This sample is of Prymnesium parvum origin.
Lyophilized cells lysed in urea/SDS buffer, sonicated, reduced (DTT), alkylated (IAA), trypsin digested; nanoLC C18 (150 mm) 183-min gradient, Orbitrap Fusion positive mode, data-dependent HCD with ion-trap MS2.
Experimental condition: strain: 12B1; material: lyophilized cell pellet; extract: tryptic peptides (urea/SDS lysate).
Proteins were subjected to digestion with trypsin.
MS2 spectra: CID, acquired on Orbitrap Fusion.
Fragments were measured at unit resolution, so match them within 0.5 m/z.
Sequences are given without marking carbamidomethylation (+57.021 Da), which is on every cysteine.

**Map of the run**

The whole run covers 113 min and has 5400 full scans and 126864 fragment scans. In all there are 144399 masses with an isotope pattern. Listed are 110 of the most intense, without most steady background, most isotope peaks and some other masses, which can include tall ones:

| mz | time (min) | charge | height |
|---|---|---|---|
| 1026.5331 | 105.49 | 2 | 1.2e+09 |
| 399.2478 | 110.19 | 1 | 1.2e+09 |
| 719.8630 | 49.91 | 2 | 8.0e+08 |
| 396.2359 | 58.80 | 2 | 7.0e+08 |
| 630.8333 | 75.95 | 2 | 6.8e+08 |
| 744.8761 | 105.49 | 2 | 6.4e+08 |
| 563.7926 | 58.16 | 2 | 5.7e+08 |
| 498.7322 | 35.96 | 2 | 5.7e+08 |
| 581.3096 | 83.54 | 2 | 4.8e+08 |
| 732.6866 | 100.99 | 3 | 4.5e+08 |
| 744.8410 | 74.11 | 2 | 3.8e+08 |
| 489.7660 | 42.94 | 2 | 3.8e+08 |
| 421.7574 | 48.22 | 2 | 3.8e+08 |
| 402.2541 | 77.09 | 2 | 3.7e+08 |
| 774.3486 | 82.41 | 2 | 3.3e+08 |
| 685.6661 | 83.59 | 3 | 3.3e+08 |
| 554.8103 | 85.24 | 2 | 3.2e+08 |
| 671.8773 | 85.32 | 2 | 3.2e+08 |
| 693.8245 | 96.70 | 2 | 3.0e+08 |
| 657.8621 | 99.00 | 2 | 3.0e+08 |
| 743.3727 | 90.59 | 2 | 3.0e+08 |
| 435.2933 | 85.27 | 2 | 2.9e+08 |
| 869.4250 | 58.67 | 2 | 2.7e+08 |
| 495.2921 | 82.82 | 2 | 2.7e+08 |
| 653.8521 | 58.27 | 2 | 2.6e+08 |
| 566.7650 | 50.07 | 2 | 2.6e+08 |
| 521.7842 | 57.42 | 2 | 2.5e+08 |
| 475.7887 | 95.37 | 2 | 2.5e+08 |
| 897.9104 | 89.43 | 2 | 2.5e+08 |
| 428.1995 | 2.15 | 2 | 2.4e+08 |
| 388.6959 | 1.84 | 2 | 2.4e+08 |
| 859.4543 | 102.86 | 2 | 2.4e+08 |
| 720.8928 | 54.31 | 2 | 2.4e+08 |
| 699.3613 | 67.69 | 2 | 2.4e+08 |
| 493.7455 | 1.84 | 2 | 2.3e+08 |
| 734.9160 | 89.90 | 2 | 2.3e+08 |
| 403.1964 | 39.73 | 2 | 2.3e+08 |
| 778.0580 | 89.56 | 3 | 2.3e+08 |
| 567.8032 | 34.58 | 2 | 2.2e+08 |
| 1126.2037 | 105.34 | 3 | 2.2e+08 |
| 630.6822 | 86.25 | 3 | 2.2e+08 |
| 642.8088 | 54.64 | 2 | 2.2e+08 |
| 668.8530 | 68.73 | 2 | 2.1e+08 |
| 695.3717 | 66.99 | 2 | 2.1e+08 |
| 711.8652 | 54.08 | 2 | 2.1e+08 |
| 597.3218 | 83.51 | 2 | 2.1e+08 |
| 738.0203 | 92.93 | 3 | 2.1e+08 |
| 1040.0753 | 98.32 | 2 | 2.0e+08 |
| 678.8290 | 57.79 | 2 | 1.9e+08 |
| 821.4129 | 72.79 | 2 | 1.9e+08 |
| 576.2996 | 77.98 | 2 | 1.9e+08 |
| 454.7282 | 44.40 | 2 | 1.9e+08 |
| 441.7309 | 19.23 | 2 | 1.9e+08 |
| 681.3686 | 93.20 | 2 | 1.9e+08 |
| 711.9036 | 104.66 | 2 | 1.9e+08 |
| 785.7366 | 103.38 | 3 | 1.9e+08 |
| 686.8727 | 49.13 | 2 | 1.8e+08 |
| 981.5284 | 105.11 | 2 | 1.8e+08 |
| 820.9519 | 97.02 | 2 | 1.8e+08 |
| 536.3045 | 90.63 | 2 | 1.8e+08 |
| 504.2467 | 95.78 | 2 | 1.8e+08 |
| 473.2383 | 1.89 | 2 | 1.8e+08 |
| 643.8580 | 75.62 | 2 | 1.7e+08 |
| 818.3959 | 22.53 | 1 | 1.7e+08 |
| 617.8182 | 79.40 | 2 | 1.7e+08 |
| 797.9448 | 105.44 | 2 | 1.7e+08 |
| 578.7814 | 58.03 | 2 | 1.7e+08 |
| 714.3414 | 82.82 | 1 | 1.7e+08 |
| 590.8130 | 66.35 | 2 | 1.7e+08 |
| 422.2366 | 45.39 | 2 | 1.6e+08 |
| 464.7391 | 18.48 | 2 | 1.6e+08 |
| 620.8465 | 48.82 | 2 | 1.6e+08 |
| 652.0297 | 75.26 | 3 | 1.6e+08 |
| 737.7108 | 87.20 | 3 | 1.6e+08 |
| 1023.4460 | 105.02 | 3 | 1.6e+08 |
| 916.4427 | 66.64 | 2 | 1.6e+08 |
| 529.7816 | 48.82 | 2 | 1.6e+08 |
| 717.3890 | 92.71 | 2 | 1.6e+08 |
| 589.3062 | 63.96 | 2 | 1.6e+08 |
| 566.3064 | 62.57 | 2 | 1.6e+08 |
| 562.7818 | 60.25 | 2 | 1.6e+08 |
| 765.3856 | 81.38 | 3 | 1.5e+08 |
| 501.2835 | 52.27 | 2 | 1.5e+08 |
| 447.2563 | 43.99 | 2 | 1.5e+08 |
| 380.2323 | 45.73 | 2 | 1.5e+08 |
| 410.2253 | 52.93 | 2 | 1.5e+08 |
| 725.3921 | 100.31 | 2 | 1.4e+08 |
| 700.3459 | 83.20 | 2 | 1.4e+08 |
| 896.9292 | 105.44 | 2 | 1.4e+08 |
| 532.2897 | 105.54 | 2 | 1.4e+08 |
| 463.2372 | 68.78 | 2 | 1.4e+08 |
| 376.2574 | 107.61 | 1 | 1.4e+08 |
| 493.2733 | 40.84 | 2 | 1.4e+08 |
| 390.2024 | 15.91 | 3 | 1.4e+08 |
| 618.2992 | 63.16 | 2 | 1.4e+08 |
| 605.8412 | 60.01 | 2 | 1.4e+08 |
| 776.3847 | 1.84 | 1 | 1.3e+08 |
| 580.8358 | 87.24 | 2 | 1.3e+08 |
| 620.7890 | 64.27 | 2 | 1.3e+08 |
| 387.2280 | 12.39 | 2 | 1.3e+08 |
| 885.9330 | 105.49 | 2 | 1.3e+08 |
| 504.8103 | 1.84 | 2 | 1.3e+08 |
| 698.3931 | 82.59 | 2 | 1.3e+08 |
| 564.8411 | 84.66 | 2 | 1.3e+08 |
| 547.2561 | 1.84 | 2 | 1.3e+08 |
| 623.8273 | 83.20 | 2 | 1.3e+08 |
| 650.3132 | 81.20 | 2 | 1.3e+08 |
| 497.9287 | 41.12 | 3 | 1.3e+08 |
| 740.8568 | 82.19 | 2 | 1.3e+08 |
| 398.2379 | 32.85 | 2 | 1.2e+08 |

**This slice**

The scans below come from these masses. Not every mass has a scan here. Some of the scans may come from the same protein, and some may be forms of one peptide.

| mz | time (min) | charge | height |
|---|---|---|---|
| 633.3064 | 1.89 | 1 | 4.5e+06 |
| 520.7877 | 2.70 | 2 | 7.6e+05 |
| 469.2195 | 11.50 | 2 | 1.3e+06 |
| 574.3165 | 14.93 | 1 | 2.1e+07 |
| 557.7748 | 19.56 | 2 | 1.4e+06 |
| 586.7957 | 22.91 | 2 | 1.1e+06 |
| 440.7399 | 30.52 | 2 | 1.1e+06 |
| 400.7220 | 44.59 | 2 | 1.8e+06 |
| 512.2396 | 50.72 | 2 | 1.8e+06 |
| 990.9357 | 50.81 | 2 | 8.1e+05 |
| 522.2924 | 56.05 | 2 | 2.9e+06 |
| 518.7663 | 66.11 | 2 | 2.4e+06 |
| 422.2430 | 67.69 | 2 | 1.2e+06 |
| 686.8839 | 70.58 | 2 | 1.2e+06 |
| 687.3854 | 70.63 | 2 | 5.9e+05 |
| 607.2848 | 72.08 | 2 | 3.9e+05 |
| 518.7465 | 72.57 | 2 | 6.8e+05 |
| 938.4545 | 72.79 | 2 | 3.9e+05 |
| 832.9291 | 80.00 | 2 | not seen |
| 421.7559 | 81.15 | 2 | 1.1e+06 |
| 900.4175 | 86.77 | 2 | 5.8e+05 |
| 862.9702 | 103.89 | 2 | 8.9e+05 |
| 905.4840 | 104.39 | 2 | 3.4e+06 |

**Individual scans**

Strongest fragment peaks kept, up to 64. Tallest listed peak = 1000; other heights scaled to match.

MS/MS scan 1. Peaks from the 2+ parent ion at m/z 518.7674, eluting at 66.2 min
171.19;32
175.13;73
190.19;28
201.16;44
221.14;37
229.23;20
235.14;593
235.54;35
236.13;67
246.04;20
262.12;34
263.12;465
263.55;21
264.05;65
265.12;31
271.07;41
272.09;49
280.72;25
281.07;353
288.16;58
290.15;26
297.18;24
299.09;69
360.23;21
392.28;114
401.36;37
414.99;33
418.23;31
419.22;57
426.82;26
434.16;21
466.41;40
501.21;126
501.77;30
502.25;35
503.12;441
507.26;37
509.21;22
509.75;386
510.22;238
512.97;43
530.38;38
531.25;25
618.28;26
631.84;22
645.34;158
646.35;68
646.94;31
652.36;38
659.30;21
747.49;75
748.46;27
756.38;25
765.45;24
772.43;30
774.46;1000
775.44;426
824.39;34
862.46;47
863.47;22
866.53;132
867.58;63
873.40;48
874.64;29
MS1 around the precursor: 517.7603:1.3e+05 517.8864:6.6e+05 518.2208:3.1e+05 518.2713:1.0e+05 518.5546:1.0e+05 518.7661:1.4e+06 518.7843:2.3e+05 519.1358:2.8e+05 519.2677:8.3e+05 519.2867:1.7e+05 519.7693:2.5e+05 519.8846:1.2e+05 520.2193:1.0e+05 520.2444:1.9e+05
Matched peaks: 175.13 -> y1 +R; 288.16 -> y2 +L; 401.36 -> y3 +L; 530.38 -> y4 +E; 645.34 -> y5 +D; 774.46 -> y6 +E; 873.40 -> y7 +V; 263.12 -> b2 +YV; 392.28 -> b3 +E; 507.26 -> b4 +D; 862.46 -> b7 +ELL; 756.38 -> y6-H2O; 618.28 -> b5-H2O; 235.14 -> a2; 509.75 -> precursor-H2O^2; 646.35 -> y5 13C; 775.44 -> y6 13C; 863.47 -> b7 13C
Sequences that fit:
* YVEDELLR (very high)
Source protein: Calmodulin (AB1Y20_006987, A0AB34IZV6)

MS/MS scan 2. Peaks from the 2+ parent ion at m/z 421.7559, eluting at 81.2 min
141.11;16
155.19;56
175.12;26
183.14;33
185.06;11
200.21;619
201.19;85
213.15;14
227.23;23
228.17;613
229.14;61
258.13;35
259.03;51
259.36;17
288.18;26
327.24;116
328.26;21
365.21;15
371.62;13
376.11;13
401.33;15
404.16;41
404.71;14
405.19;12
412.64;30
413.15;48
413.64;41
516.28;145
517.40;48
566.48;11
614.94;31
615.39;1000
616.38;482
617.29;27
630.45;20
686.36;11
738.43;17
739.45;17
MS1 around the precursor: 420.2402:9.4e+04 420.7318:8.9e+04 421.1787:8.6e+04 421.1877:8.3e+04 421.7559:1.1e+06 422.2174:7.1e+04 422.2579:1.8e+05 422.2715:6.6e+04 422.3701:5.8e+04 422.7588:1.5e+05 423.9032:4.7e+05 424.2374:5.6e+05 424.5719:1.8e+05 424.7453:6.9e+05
Matched peaks: 175.12 -> y1 +R; 288.18 -> y2 +I; 401.33 -> y3 +L; 516.28 -> y4 +D; 615.39 -> y5 +V; 228.17 -> b2 +NI; 327.24 -> b3 +V; 200.21 -> a2; 517.40 -> y4 13C; 616.38 -> y5 13C
Sequences that fit:
* NIVDLIR (very high)
Source protein: Cation-transporting ATPase (AB1Y20_000527, A0AB34KAP0)

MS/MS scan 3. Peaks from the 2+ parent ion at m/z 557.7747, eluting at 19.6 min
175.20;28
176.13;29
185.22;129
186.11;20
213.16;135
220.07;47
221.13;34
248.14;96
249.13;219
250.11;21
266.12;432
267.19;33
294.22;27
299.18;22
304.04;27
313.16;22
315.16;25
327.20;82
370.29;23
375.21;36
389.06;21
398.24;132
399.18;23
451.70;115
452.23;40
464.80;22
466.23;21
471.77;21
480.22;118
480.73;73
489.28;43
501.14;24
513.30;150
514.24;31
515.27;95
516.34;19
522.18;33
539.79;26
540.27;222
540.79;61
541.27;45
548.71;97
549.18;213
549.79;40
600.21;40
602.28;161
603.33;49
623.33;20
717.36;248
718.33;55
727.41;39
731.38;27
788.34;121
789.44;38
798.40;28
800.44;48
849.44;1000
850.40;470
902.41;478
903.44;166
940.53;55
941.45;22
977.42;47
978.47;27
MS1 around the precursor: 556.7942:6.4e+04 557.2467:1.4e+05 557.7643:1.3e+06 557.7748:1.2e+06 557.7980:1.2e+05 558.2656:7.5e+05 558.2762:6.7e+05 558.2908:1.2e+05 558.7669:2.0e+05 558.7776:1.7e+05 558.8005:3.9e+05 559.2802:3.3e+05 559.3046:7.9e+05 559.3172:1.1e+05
Matched peaks: 175.20 -> y1 +R; 304.04 -> y2 +E; 515.27 -> y4 +PN; 602.28 -> y5 +S; 717.36 -> y6 +D; 788.34 -> y7 +A; 902.41 -> y8 +N; 451.70 -> y8^2; 213.16 -> b2 +IV; 327.20 -> b3 +N; 398.24 -> b4 +A; 513.30 -> b5 +D; 600.21 -> b6 +S; 940.53 -> b9 +PNE; 185.22 -> a2; 299.18 -> a3; 370.29 -> a4; 548.71 -> precursor-H2O^2; 399.18 -> b4 13C; 514.24 -> b5 13C; 516.34 -> y4 13C; 603.33 -> y5 13C; 718.33 -> y6 13C; 789.44 -> y7 13C; 903.44 -> y8 13C; 941.45 -> b9 13C
Sequences that fit:
* IVNADSPNER (very high)
Source protein: Cation-transporting ATPase (AB1Y20_000527, A0AB34KAP0)

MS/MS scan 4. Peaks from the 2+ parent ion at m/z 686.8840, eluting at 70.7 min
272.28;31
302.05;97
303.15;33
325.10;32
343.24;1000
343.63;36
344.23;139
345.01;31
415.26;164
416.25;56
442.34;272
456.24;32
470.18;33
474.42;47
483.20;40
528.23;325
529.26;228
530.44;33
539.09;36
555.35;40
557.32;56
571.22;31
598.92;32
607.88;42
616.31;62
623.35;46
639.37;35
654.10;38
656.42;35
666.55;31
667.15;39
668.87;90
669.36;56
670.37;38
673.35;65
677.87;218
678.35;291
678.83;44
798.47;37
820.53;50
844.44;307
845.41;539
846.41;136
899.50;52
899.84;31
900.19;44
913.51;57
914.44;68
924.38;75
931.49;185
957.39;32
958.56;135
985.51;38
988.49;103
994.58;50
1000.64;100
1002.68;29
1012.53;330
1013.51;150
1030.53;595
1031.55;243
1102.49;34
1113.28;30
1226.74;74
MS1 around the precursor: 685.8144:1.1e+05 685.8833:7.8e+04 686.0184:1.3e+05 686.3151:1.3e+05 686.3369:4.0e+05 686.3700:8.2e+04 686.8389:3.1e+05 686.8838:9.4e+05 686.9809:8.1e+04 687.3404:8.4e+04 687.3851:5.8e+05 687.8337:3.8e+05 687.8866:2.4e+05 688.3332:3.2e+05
Matched peaks: 343.24 -> y3 +PVK; 442.34 -> y4 +V; 555.35 -> y5 +L; 798.47 -> y7 +DQ; 899.50 -> y8 +T; 1000.64 -> y9 +T; 607.88 -> y11^2 +TL; 474.42 -> b5; 931.49 -> b9; 1030.53 -> b10 +V; 1226.74 -> b12 +PV; 456.24 -> b5-H2O; 913.51 -> b9-H2O; 914.44 -> b9-NH3; 1012.53 -> b10-H2O; 677.87 -> precursor-H2O^2; 1031.55 -> b10 13C
Sequences that fit:
* TGTLTTDQLVPVK (very high)
Source protein: Cation-transporting ATPase (AB1Y20_000527, A0AB34KAP0)

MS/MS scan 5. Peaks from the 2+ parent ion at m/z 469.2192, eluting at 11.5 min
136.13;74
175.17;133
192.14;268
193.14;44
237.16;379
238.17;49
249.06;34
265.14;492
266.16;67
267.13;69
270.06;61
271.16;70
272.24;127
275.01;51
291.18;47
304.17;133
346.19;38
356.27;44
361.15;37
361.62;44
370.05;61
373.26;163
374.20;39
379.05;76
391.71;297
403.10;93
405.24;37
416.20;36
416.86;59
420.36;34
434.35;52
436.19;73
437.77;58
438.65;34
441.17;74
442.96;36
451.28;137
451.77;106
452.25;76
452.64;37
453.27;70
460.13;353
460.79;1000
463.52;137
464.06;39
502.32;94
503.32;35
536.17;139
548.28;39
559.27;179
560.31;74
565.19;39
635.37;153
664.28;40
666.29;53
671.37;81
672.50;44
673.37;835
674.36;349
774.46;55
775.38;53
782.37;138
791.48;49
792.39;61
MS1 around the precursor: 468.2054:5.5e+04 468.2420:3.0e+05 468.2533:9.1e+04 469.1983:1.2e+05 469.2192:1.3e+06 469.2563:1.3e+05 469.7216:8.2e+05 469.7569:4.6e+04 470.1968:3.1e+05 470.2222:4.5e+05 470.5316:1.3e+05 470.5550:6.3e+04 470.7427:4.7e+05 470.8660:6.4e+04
Matched peaks: 175.17 -> y1 +R; 272.24 -> y2 +P; 373.26 -> y3 +T; 502.32 -> y4 +E; 559.27 -> y5 +G; 673.37 -> y6 +N; 774.46 -> y7 +T; 265.14 -> b2 +YT; 436.19 -> b4 +NG; 565.19 -> b5 +E; 666.29 -> b6 +T; 356.27 -> y3-NH3; 361.15 -> b3-H2O; 548.28 -> b5-NH3; 237.16 -> a2; 460.13 -> precursor-H2O^2; 374.20 -> y3 13C; 503.32 -> y4 13C; 560.31 -> y5 13C; 674.36 -> y6 13C
Sequences that fit:
* YTNGETPR (very high)
Source protein: Metalloendopeptidase (AB1Y20_018467, A0AB34JNE4)

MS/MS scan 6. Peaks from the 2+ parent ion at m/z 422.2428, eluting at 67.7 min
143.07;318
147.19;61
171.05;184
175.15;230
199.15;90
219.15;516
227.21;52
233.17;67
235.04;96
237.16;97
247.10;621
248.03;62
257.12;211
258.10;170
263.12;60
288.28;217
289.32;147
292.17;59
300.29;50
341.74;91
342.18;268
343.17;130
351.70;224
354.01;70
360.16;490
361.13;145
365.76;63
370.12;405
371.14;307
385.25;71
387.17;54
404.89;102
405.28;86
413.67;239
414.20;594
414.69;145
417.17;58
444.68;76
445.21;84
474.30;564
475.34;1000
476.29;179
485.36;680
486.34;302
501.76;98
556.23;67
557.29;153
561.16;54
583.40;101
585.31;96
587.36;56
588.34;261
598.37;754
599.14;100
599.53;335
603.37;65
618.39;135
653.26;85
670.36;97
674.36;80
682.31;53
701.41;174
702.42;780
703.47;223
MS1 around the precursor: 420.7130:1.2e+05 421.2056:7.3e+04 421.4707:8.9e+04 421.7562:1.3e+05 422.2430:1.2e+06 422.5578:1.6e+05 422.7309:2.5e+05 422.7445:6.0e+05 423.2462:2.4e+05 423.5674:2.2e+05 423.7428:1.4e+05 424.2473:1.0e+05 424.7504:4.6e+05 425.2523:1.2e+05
Matched peaks: 175.15 -> y1 +R; 288.28 -> y2 +L; 474.30 -> y3 +W; 587.36 -> y4 +L; 701.41 -> y5 +N; 143.07 -> b2 +AA; 257.12 -> b3 +N; 370.12 -> b4 +L; 556.23 -> b5 +W; 414.20 -> precursor-NH3^2
Sequences that fit:
* AANLWLR (high)
Source protein: Metalloendopeptidase (AB1Y20_018467, A0AB34JNE4)

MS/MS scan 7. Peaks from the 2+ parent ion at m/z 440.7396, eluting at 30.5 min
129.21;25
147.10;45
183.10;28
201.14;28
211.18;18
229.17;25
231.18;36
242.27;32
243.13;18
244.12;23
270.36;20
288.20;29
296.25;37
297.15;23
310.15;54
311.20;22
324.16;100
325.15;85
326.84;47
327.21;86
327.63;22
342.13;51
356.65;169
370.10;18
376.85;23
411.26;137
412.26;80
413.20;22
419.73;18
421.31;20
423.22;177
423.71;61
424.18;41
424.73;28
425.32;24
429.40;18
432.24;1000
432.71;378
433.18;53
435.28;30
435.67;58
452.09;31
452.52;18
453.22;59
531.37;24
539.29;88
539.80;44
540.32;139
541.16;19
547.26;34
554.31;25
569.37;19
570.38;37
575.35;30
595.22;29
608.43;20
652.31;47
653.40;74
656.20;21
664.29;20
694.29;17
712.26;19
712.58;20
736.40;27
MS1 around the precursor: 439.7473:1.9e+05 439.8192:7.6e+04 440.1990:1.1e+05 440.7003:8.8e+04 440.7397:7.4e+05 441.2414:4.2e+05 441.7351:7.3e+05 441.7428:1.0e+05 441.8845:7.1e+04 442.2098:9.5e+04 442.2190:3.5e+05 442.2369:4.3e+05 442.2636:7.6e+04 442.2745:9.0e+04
Matched peaks: 147.10 -> y1 +K; 310.15 -> y2 +Y; 411.26 -> y3 +T; 539.29 -> y4 +Q; 652.31 -> y5 +I; 229.17 -> b2 +EV; 342.13 -> b3 +I; 324.16 -> b3-H2O; 453.22 -> b4-NH3; 554.31 -> b5-NH3; 201.14 -> a2; 432.71 -> precursor-NH3^2
Sequences that fit:
* EVIQTYK (very high)
Source protein: Metalloendopeptidase (AB1Y20_018467, A0AB34JNE4)

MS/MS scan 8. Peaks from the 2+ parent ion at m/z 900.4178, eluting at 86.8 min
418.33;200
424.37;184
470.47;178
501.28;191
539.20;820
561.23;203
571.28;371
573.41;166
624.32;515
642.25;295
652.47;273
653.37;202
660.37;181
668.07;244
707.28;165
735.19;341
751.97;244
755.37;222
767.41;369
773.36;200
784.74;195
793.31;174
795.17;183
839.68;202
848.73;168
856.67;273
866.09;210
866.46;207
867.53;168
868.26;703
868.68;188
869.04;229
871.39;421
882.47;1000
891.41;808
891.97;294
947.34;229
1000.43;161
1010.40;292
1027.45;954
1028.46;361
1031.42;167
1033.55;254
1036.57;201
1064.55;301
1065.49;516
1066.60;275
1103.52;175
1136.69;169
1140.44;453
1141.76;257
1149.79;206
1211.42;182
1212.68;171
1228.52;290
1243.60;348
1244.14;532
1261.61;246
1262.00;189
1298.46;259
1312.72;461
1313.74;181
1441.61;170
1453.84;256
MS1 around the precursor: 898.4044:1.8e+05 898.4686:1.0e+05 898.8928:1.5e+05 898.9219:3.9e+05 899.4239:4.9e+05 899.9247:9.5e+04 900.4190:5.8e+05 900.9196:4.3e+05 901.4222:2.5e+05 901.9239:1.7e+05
Matched peaks: 424.37 -> y3 +YNK; 539.20 -> y4 +D; 652.47 -> y5 +L; 767.41 -> y6 +D; 1027.45 -> y8 +EM; 1140.44 -> y9 +L; 1211.42 -> y10 +A; 1312.72 -> y11 +T; 1441.61 -> y12 +E; 660.37 -> b7; 773.36 -> b8 +L; 1033.55 -> b10 +EM; 1261.61 -> b12 +DL; 1010.40 -> y8-NH3; 642.25 -> b7-H2O; 755.37 -> b8-H2O; 1243.60 -> b12-H2O; 561.23 -> a6; 891.41 -> precursor-H2O^2; 1028.46 -> y8 13C; 1313.74 -> y11 13C
Sequences that fit:
* LASSETALEMDLDYNK (very high)
Source protein: Calmodulin (AB1Y20_006987, A0AB34IZV6)

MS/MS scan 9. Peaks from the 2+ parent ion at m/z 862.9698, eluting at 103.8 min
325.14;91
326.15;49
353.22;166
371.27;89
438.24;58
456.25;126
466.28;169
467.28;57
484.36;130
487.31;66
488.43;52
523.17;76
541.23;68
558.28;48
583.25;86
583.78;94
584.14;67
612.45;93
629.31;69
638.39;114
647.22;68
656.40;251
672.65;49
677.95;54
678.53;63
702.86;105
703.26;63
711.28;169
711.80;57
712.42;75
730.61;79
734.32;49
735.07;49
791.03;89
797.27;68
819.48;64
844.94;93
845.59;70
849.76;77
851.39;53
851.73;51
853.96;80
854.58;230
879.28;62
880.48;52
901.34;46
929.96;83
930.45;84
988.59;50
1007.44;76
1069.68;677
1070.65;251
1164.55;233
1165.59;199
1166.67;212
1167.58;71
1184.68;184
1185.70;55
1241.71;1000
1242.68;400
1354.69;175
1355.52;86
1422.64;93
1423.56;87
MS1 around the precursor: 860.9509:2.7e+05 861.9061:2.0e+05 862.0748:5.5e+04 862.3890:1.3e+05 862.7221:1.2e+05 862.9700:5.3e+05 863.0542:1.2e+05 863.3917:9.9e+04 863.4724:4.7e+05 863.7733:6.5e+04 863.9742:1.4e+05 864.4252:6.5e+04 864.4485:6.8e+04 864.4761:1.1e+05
Matched peaks: 487.31 -> y5; 558.28 -> y6 +A; 629.31 -> y7 +A; 730.61 -> y8 +T; 1069.68 -> y11 +PIE; 1184.68 -> y12 +D; 1241.71 -> y13 +G; 1354.69 -> y14 +L; 677.95 -> y14^2; 371.27 -> b4; 484.36 -> b5 +L; 656.40 -> b7 +GD; 1422.64 -> b15; 1166.67 -> y12-H2O; 353.22 -> b4-H2O; 466.28 -> b5-H2O; 638.39 -> b7-H2O; 456.25 -> a5; 612.45 -> y7-NH3 or y13-H2O^2; 853.96 -> precursor-H2O^2; 1070.65 -> y11 13C; 1185.70 -> y12 13C; 1242.68 -> y13 13C; 1355.52 -> y14 13C; 1423.56 -> b15 13C
Sequences that fit:
* EGALLGDPIETAALAGVK (very high)
Source protein: Cation-transporting ATPase (AB1Y20_000527, A0AB34KAP0)

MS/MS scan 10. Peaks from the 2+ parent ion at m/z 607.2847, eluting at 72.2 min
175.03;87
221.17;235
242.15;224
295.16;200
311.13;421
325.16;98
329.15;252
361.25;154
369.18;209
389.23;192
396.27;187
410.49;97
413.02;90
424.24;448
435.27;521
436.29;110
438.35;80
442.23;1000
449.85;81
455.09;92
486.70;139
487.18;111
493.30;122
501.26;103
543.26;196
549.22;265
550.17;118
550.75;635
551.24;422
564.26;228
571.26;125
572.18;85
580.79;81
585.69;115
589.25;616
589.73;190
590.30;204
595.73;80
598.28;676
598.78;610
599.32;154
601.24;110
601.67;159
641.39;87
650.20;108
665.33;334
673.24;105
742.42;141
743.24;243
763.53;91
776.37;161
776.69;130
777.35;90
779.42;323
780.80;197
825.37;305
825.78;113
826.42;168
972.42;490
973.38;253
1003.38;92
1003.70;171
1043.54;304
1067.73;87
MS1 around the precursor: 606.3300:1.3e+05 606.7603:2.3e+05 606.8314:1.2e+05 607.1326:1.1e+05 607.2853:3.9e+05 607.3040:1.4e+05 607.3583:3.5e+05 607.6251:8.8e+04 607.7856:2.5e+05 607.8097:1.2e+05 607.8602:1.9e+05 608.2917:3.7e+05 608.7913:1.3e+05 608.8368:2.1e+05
Matched peaks: 175.03 -> y1 +R; 435.27 -> y3 +PY; 564.26 -> y4 +E; 665.33 -> y5 +T; 825.37 -> y6 +C; 972.42 -> y7 +F; 486.70 -> y7^2; 543.26 -> y8^2 +I; 242.15 -> b3 +AGI; 389.23 -> b4 +F; 549.22 -> b5 +C; 650.20 -> b6 +T; 779.42 -> b7 +E; 361.25 -> a4; 598.28 -> precursor-H2O^2; 436.29 -> y3 13C; 550.17 -> b5 13C; 973.38 -> y7 13C
Sequences that fit:
* AGIFCTEPYR (very high)
Source protein: Cation-transporting ATPase (AB1Y20_000527, A0AB34KAP0)

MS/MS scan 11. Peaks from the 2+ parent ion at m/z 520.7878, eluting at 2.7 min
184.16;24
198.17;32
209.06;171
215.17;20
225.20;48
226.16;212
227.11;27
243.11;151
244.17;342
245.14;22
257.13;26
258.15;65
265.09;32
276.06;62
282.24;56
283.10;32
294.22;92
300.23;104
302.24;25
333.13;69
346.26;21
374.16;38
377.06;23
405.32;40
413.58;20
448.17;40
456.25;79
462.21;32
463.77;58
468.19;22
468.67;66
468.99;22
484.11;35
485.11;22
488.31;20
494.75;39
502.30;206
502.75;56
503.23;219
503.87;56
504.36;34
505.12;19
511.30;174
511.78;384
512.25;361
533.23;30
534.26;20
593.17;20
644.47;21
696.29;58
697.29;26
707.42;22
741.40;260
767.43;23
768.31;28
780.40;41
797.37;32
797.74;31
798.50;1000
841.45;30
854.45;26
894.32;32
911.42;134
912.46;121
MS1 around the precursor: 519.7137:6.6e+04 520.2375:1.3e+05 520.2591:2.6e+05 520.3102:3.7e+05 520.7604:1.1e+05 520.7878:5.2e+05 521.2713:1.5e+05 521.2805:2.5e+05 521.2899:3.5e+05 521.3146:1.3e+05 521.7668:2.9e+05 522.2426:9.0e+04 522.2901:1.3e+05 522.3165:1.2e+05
Matched peaks: 276.06 -> y2 +EK; 377.06 -> y3 +T; 448.17 -> y4 +A; 644.47 -> y6 +PV; 741.40 -> y7 +P; 798.50 -> y8 +G; 243.11 -> b2 +NK; 300.23 -> b3 +G; 894.32 -> b9; 258.15 -> y2-H2O; 780.40 -> y8-H2O; 225.20 -> b2-H2O; 226.16 -> b2-NH3; 282.24 -> b3-H2O; 215.17 -> a2; 511.78 -> precursor-H2O^2
Sequences that fit:
* NKGPPVATEK (very high)
Source protein: Calmodulin (AB1Y20_006987, A0AB34IZV6)

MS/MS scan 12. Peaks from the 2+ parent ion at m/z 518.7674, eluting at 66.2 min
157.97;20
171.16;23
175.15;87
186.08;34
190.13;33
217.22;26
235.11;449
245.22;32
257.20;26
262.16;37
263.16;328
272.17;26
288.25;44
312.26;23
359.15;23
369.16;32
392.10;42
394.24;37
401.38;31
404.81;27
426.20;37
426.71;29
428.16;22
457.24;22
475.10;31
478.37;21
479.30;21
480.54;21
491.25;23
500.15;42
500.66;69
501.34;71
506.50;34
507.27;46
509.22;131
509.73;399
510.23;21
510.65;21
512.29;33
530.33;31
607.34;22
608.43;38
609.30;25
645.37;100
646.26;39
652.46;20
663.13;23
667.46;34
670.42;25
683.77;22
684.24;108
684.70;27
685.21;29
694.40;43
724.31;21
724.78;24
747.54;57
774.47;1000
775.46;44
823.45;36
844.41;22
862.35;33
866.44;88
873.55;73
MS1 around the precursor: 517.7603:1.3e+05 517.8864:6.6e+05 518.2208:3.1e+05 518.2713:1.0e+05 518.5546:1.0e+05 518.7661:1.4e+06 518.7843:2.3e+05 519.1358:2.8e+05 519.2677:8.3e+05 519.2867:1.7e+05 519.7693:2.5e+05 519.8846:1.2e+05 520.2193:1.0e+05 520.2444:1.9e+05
The same precursor as scan 1 and at about the same time. Recurring here: that scan's b4, y1, y2, y3, y4, y5, y6 and y7.
Matched peaks: 175.15 -> y1 +R; 288.25 -> y2 +L; 401.38 -> y3 +L; 530.33 -> y4 +E; 645.37 -> y5 +D; 774.47 -> y6 +E; 873.55 -> y7 +V; 263.16 -> b2 +YV; 507.27 -> b4 +ED; 245.22 -> b2-H2O; 844.41 -> b7-H2O; 235.11 -> a2; 479.30 -> a4; 509.73 -> precursor-H2O^2; 646.26 -> y5 13C; 775.46 -> y6 13C
Sequences that fit:
* YVEDELLR (very high)
Source protein: Calmodulin (AB1Y20_006987, A0AB34IZV6)

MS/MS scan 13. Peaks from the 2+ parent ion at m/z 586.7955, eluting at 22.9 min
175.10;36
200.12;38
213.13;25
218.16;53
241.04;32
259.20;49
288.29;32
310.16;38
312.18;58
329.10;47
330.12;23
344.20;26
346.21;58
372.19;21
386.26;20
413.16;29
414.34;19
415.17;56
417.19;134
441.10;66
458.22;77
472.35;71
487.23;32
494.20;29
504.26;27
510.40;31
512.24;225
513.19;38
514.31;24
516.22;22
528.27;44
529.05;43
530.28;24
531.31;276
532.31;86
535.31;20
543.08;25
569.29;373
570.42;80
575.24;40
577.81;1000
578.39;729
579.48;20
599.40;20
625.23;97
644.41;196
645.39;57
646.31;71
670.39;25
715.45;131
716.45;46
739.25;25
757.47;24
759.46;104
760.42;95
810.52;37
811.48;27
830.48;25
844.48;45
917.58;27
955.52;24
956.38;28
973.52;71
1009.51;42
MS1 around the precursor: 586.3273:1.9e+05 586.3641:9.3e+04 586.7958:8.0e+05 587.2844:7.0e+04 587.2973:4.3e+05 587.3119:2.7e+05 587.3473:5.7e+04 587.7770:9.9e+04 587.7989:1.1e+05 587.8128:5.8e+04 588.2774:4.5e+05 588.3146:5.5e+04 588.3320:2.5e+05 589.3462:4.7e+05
Matched peaks: 218.16 -> y2 +AK; 346.21 -> y3 +Q; 417.19 -> y4 +A; 531.31 -> y5 +N; 644.41 -> y6 +L; 715.45 -> y7 +A; 844.48 -> y8 +E; 973.52 -> y9 +E; 487.23 -> y9^2; 329.10 -> b3 +QAE; 458.22 -> b4 +E; 312.18 -> b3-NH3; 441.10 -> b4-NH3; 512.24 -> b5-NH3; 625.23 -> b6-NH3; 739.25 -> b7-NH3; 1009.51 -> b10-NH3; 577.81 -> precursor-H2O^2; 513.19 -> b5-NH3 13C; 532.31 -> y5 13C; 645.39 -> y6 13C; 716.45 -> y7 13C
Sequences that fit:
* QAEEALNAQAK (very high)
Source protein: Cation-transporting ATPase (AB1Y20_000527, A0AB34KAP0)

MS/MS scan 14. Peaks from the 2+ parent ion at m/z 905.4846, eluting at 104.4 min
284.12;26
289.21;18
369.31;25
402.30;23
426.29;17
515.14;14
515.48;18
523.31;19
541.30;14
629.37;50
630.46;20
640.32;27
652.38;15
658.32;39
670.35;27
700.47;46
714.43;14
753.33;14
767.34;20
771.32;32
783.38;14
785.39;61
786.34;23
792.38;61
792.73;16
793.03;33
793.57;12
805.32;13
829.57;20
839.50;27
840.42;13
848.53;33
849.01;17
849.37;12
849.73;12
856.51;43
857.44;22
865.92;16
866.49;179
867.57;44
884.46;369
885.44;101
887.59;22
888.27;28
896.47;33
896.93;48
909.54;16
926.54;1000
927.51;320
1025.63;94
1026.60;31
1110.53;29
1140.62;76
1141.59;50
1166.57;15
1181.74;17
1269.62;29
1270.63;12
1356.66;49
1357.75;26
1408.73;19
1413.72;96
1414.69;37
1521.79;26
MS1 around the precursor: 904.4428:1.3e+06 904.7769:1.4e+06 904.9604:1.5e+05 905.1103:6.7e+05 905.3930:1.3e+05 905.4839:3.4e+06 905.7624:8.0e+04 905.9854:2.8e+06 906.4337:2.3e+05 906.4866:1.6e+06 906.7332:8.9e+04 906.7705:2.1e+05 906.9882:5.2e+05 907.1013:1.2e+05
Matched peaks: 289.21 -> y2 +NR; 402.30 -> y3 +L; 629.37 -> y5 +NL; 700.47 -> y6 +A; 829.57 -> y7 +E; 926.54 -> y8 +P; 1025.63 -> y9 +V; 1140.62 -> y10 +D; 1269.62 -> y11 +E; 1356.66 -> y12 +S; 1413.72 -> y13 +G; 792.38 -> y15^2 +GL; 284.12 -> b3 +LLG; 541.30 -> b6 +LGS; 670.35 -> b7 +E; 785.39 -> b8 +D; 884.46 -> b9 +V; 1110.53 -> b11 +PE; 1408.73 -> b14 +ANL; 1521.79 -> b15 +L; 523.31 -> b6-H2O; 652.38 -> b7-H2O; 866.49 -> b9-H2O; 369.31 -> a4; 856.51 -> a9; 896.47 -> precursor-H2O^2; 630.46 -> y5 13C; 786.34 -> b8 13C; 867.57 -> b9-H2O 13C; 885.44 -> b9 13C; 927.51 -> y8 13C; 1026.60 -> y9 13C; 1141.59 -> y10 13C; 1270.63 -> y11 13C; 1357.75 -> y12 13C; 1414.69 -> y13 13C
Sequences that fit:
* LLGLGSEDVPEANLLNR (very high)
Source protein: Calmodulin (AB1Y20_006987, A0AB34IZV6)

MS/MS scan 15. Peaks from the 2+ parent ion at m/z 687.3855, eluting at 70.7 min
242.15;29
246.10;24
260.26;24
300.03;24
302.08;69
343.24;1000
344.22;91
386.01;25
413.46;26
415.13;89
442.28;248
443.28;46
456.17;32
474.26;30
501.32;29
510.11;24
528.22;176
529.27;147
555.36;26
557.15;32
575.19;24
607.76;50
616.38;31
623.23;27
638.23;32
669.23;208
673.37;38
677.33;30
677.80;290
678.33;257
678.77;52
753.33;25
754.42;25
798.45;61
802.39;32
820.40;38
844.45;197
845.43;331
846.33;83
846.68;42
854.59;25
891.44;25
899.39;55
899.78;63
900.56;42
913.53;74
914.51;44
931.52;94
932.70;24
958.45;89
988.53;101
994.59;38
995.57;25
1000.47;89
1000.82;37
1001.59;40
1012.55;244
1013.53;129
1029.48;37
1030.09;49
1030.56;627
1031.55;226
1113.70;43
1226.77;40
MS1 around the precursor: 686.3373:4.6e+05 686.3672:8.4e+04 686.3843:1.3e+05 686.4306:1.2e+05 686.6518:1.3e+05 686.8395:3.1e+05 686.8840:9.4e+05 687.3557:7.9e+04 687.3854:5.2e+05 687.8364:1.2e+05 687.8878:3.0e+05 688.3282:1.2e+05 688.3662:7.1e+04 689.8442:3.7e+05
Matched peaks: 246.10 -> y2 +VK; 343.24 -> y3 +P; 442.28 -> y4 +V; 555.36 -> y5 +L; 798.45 -> y7 +DQ; 1000.47 -> y9 +TT; 1113.70 -> y10 +L; 260.26 -> b3 +TGT; 474.26 -> b5 +LT; 575.19 -> b6 +T; 931.52 -> b9 +DQL; 1030.56 -> b10 +V; 1226.77 -> b12 +PV; 242.15 -> b3-H2O; 456.17 -> b5-H2O; 913.53 -> b9-H2O; 1012.55 -> b10-H2O; 677.80 -> precursor-H2O^2; 443.28 -> y4 13C; 932.70 -> b9 13C; 1031.55 -> b10 13C
Sequences that fit:
* TGTLTTDQLVPVK selected as M+1 (very high)
Source protein: Cation-transporting ATPase (AB1Y20_000527, A0AB34KAP0)

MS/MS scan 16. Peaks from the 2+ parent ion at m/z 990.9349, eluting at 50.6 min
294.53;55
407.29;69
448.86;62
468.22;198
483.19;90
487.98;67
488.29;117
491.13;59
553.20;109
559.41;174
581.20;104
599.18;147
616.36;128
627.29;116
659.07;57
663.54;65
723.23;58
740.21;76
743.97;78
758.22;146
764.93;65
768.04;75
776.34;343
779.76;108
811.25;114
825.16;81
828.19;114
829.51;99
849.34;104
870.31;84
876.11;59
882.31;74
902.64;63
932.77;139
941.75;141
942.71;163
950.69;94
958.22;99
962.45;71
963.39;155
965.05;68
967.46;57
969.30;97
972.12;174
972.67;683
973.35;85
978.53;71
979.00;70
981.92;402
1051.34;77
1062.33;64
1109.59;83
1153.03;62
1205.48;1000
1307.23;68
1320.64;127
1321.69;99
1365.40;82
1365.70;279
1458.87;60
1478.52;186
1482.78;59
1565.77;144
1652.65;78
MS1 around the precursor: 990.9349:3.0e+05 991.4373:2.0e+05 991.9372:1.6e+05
Matched peaks: 488.29 -> y4; 559.41 -> y5 +A; 1051.34 -> y10; 1205.48 -> y12 +PG; 1365.70 -> y13 +C; 1478.52 -> y14 +L; 1565.77 -> y15 +S; 1652.65 -> y16 +S; 870.31 -> y17^2 +S; 616.36 -> b6; 776.34 -> b7 +C; 599.18 -> b6-NH3; 758.22 -> b7-H2O; 981.92 -> precursor-H2O^2
Sequences that fit:
* QISSSLCPGGTSSCAPESR (very high)
Source protein: Calmodulin (AB1Y20_006987, A0AB34IZV6)

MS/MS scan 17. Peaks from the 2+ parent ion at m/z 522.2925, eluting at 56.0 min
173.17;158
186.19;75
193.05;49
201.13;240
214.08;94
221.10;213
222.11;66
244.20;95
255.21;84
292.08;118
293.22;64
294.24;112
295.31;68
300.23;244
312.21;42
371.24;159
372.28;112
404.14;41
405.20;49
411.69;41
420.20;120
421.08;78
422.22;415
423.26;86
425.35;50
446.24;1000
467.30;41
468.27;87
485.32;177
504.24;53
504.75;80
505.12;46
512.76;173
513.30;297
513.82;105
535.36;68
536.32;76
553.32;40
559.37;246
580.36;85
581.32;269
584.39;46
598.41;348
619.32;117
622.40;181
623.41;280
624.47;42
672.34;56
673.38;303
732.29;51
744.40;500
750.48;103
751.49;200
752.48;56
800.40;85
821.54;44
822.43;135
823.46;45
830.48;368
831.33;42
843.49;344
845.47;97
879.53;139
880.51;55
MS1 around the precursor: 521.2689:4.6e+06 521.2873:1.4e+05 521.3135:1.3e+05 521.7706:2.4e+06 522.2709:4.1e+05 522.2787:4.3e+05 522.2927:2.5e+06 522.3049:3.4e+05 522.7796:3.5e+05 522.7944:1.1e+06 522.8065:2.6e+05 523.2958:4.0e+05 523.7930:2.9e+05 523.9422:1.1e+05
Matched peaks: 446.24 -> y4; 559.37 -> y5 +L; 673.38 -> y6 +N; 744.40 -> y7 +A; 843.49 -> y8 +V; 422.22 -> y8^2; 201.13 -> b2 +SL; 300.23 -> b3 +V; 371.24 -> b4 +A; 485.32 -> b5 +N; 598.41 -> b6 +L; 244.20 -> y2-H2O; 467.30 -> b5-H2O; 468.27 -> b5-NH3; 580.36 -> b6-H2O; 581.32 -> b6-NH3; 173.17 -> a2; 513.30 -> precursor-H2O^2
Sequences that fit:
* SLVANLPSSR (very high)
Source protein: Calmodulin (AB1Y20_006987, A0AB34IZV6)

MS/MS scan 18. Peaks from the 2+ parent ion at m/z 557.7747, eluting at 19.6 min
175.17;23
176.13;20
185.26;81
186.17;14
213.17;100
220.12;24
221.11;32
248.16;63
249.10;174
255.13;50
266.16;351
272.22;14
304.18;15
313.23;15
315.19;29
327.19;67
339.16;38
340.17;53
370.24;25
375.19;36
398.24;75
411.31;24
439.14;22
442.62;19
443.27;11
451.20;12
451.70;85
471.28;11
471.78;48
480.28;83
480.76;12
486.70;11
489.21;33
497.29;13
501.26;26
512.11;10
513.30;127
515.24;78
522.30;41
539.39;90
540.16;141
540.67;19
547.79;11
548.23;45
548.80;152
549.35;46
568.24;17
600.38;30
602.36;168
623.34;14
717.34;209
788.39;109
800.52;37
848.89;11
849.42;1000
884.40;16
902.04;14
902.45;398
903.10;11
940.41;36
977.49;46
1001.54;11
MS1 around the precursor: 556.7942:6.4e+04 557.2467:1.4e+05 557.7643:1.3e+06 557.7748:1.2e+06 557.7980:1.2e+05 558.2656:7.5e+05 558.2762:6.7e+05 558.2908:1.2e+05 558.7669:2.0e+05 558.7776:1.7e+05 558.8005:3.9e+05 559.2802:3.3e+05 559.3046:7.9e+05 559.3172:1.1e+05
Same precursor as scan 3 and at about the same time. The peaks in common include scan 3's y1, y2, y4, y5, y6, y7, y8 and y8^2.
Matched peaks: 175.17 -> y1 +R; 304.18 -> y2 +E; 515.24 -> y4 +PN; 602.36 -> y5 +S; 717.34 -> y6 +D; 788.39 -> y7 +A; 902.45 -> y8 +N; 451.70 -> y8^2; 501.26 -> y9^2 +V; 213.17 -> b2 +IV; 327.19 -> b3 +N; 398.24 -> b4 +A; 513.30 -> b5 +D; 600.38 -> b6 +S; 940.41 -> b9 +PNE; 185.26 -> a2; 370.24 -> a4; 548.80 -> precursor-H2O^2
Sequences that fit:
* IVNADSPNER (very high)
Source protein: Cation-transporting ATPase (AB1Y20_000527, A0AB34KAP0)

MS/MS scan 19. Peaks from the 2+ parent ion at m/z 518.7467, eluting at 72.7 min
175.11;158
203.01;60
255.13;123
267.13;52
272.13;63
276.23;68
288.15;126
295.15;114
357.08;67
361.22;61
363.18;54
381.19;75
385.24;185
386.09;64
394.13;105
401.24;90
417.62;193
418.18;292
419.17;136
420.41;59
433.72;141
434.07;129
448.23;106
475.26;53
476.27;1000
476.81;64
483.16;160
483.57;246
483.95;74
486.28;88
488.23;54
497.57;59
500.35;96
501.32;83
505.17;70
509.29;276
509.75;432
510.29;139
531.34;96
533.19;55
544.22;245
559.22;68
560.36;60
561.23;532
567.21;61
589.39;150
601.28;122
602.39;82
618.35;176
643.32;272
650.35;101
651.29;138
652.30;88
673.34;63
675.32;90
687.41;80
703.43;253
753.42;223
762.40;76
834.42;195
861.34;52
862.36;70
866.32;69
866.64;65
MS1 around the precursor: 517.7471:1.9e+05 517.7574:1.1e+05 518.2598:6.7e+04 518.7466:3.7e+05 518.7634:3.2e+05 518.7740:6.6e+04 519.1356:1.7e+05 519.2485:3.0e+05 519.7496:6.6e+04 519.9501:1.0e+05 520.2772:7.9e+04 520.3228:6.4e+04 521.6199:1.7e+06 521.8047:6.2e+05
Matched peaks: 288.15 -> y2 +LR; 476.27 -> y4 +GM; 589.39 -> y5 +I; 295.15 -> y5^2; 703.43 -> y6 +N; 834.42 -> y7 +M; 475.26 -> y8^2 +D; 203.01 -> b2 +SD; 448.23 -> b4 +MN; 561.23 -> b5 +I; 618.35 -> b6 +G; 862.36 -> b8 +ML; 401.24 -> y3-H2O; 544.22 -> b5-NH3; 601.28 -> b6-NH3; 533.19 -> a5; 175.11 -> y1 or a2; 509.75 -> precursor-H2O^2
Sequences that fit:
* SDMNIGMLR (very high)
Source protein: Metalloendopeptidase (AB1Y20_018467, A0AB34JNE4)

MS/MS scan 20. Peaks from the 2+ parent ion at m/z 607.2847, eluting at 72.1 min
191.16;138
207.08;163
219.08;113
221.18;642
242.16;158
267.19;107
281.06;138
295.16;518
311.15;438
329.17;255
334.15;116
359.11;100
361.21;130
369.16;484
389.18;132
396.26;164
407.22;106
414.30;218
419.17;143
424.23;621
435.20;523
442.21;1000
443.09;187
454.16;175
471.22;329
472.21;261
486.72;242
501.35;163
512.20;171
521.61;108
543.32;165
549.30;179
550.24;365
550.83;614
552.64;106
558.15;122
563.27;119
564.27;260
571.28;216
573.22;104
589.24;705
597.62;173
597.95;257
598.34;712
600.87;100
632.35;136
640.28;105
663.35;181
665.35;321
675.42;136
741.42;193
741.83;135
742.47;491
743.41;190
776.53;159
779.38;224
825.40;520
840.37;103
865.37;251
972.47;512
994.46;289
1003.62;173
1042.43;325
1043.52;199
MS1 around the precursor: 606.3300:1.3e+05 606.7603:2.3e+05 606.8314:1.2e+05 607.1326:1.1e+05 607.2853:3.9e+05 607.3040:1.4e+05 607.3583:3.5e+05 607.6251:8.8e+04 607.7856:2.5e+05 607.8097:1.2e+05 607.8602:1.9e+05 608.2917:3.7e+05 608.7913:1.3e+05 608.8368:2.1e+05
Same precursor as scan 10 and at about the same time. Recurring here: scan 10's b7, y3, y4, y5, y6, y7, y7^2 and y8^2.
Matched peaks: 435.20 -> y3 +PYR; 564.27 -> y4 +E; 665.35 -> y5 +T; 825.40 -> y6 +C; 972.47 -> y7 +F; 486.72 -> y7^2; 543.32 -> y8^2 +I; 242.16 -> b3 +AGI; 389.18 -> b4 +F; 549.30 -> b5 +C; 779.38 -> b7 +TE; 632.35 -> b6-H2O; 361.21 -> a4; 598.34 -> precursor-H2O^2
Sequences that fit:
* AGIFCTEPYR (very high)
Source protein: Cation-transporting ATPase (AB1Y20_000527, A0AB34KAP0)

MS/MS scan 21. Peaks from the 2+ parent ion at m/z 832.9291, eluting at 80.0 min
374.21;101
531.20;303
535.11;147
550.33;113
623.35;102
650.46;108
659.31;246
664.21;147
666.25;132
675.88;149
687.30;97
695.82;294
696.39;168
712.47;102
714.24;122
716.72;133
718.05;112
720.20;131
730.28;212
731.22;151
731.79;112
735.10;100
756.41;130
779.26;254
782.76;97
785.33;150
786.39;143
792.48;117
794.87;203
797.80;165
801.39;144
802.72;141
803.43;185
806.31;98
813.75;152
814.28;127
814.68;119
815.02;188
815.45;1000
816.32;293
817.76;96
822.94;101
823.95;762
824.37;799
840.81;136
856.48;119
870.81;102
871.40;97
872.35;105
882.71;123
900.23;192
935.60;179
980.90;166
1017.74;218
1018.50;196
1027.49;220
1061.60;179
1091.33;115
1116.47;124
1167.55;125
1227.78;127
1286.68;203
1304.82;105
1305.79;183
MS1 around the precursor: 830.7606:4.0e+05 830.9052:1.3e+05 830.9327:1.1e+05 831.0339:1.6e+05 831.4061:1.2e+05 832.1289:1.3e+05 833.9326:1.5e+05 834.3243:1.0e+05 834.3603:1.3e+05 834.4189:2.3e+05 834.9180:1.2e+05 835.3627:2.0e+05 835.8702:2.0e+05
Matched peaks: 531.20 -> y5; 659.31 -> y6 +Q; 730.28 -> y7 +A; 935.60 -> b10; 1304.82 -> b14; 1116.47 -> b12-H2O; 1286.68 -> b14-H2O; 824.37 -> precursor-H2O^2
Sequences that fit:
* IIGGGSYSTVAQAVDAR (high)
Source protein: Protein kinase domain-containing protein (AB1Y20_015208, A0AB34JZR0)

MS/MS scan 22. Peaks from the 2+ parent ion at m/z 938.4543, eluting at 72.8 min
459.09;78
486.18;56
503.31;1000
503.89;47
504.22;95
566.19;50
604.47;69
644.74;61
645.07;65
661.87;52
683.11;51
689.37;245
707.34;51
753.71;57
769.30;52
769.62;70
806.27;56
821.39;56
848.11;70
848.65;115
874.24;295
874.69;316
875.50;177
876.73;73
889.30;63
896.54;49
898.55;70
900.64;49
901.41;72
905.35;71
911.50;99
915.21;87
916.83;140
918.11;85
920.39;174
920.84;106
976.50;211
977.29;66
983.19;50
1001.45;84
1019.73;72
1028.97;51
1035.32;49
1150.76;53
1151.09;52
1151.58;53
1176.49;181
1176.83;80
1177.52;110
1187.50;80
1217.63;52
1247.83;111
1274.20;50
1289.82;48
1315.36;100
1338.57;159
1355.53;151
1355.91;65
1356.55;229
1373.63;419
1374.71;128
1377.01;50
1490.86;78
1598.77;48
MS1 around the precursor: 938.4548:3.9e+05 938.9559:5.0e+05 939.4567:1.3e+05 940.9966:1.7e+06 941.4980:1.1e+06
Matched peaks: 503.31 -> y4; 689.37 -> y6 +SV; 875.50 -> y8 +GE; 976.50 -> y9 +T; 1176.49 -> y11 +SL; 1247.83 -> y12 +A; 1490.86 -> y14 +NE; 1001.45 -> b11; 1187.50 -> b13 +GE; 1373.63 -> b15 +SV; 1598.77 -> b17 +PQ; 486.18 -> y4-NH3; 769.30 -> b9-H2O; 1374.71 -> b15 13C
Sequences that fit:
* GSAVANEASLTGESVPQMK (very high)
Source protein: Cation-transporting ATPase (AB1Y20_000527, A0AB34KAP0)

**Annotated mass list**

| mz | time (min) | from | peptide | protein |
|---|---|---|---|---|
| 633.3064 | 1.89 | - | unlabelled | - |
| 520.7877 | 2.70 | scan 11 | NKGPPVATEK | Calmodulin (A0AB34IZV6) |
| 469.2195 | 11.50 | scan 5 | YTNGETPR | Metalloendopeptidase (A0AB34JNE4) |
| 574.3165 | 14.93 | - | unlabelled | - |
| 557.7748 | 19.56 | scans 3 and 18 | IVNADSPNER | Cation-transporting ATPase (A0AB34KAP0) |
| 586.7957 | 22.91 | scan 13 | QAEEALNAQAK | Cation-transporting ATPase (A0AB34KAP0) |
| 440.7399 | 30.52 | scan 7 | EVIQTYK | Metalloendopeptidase (A0AB34JNE4) |
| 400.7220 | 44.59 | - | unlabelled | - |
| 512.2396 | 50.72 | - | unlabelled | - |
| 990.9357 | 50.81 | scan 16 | QISSSLCPGGTSSCAPESR | Calmodulin (A0AB34IZV6) |
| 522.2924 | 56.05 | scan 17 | SLVANLPSSR | Calmodulin (A0AB34IZV6) |
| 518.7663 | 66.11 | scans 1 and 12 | YVEDELLR | Calmodulin (A0AB34IZV6) |
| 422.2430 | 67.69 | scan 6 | AANLWLR | Metalloendopeptidase (A0AB34JNE4) |
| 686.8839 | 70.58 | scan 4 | TGTLTTDQLVPVK | Cation-transporting ATPase (A0AB34KAP0) |
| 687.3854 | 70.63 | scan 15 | TGTLTTDQLVPVK selected as M+1 | Cation-transporting ATPase (A0AB34KAP0) |
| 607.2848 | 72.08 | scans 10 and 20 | AGIFCTEPYR | Cation-transporting ATPase (A0AB34KAP0) |
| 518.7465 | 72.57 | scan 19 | SDMNIGMLR | Metalloendopeptidase (A0AB34JNE4) |
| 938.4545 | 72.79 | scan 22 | GSAVANEASLTGESVPQMK | Cation-transporting ATPase (A0AB34KAP0) |
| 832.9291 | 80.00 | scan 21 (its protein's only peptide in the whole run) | IIGGGSYSTVAQAVDAR | Protein kinase domain-containing protein (A0AB34JZR0) (rests on one peptide) |
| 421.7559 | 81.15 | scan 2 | NIVDLIR | Cation-transporting ATPase (A0AB34KAP0) |
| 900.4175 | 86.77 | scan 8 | LASSETALEMDLDYNK | Calmodulin (A0AB34IZV6) |
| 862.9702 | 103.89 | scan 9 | EGALLGDPIETAALAGVK | Cation-transporting ATPase (A0AB34KAP0) |
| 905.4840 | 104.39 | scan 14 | LLGLGSEDVPEANLLNR | Calmodulin (A0AB34IZV6) |

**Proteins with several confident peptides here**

- Scans 1, 8, 11, 12, 14, 16 and 17: 6 peptides of Calmodulin (AB1Y20_006987, A0AB34IZV6). These scans cover residues 146-164, 372-387, 667-674, 966-982, 1085-1094 and 1219-1228 of its 1313 residues.
- Scans 2, 3, 4, 9, 10, 13, 15, 18, 20 and 22: 7 peptides of Cation-transporting ATPase (AB1Y20_000527, A0AB34KAP0). These scans cover residues 430-448, 603-612, 627-649, 674-691, 1063-1073 and 1196-1202 of its 1525 residues.
- Scans 5, 6, 7 and 19: 4 peptides of Metalloendopeptidase (AB1Y20_018467, A0AB34JNE4). These scans cover residues 199-206, 217-223, 477-485 and 521-527 of its 568 residues.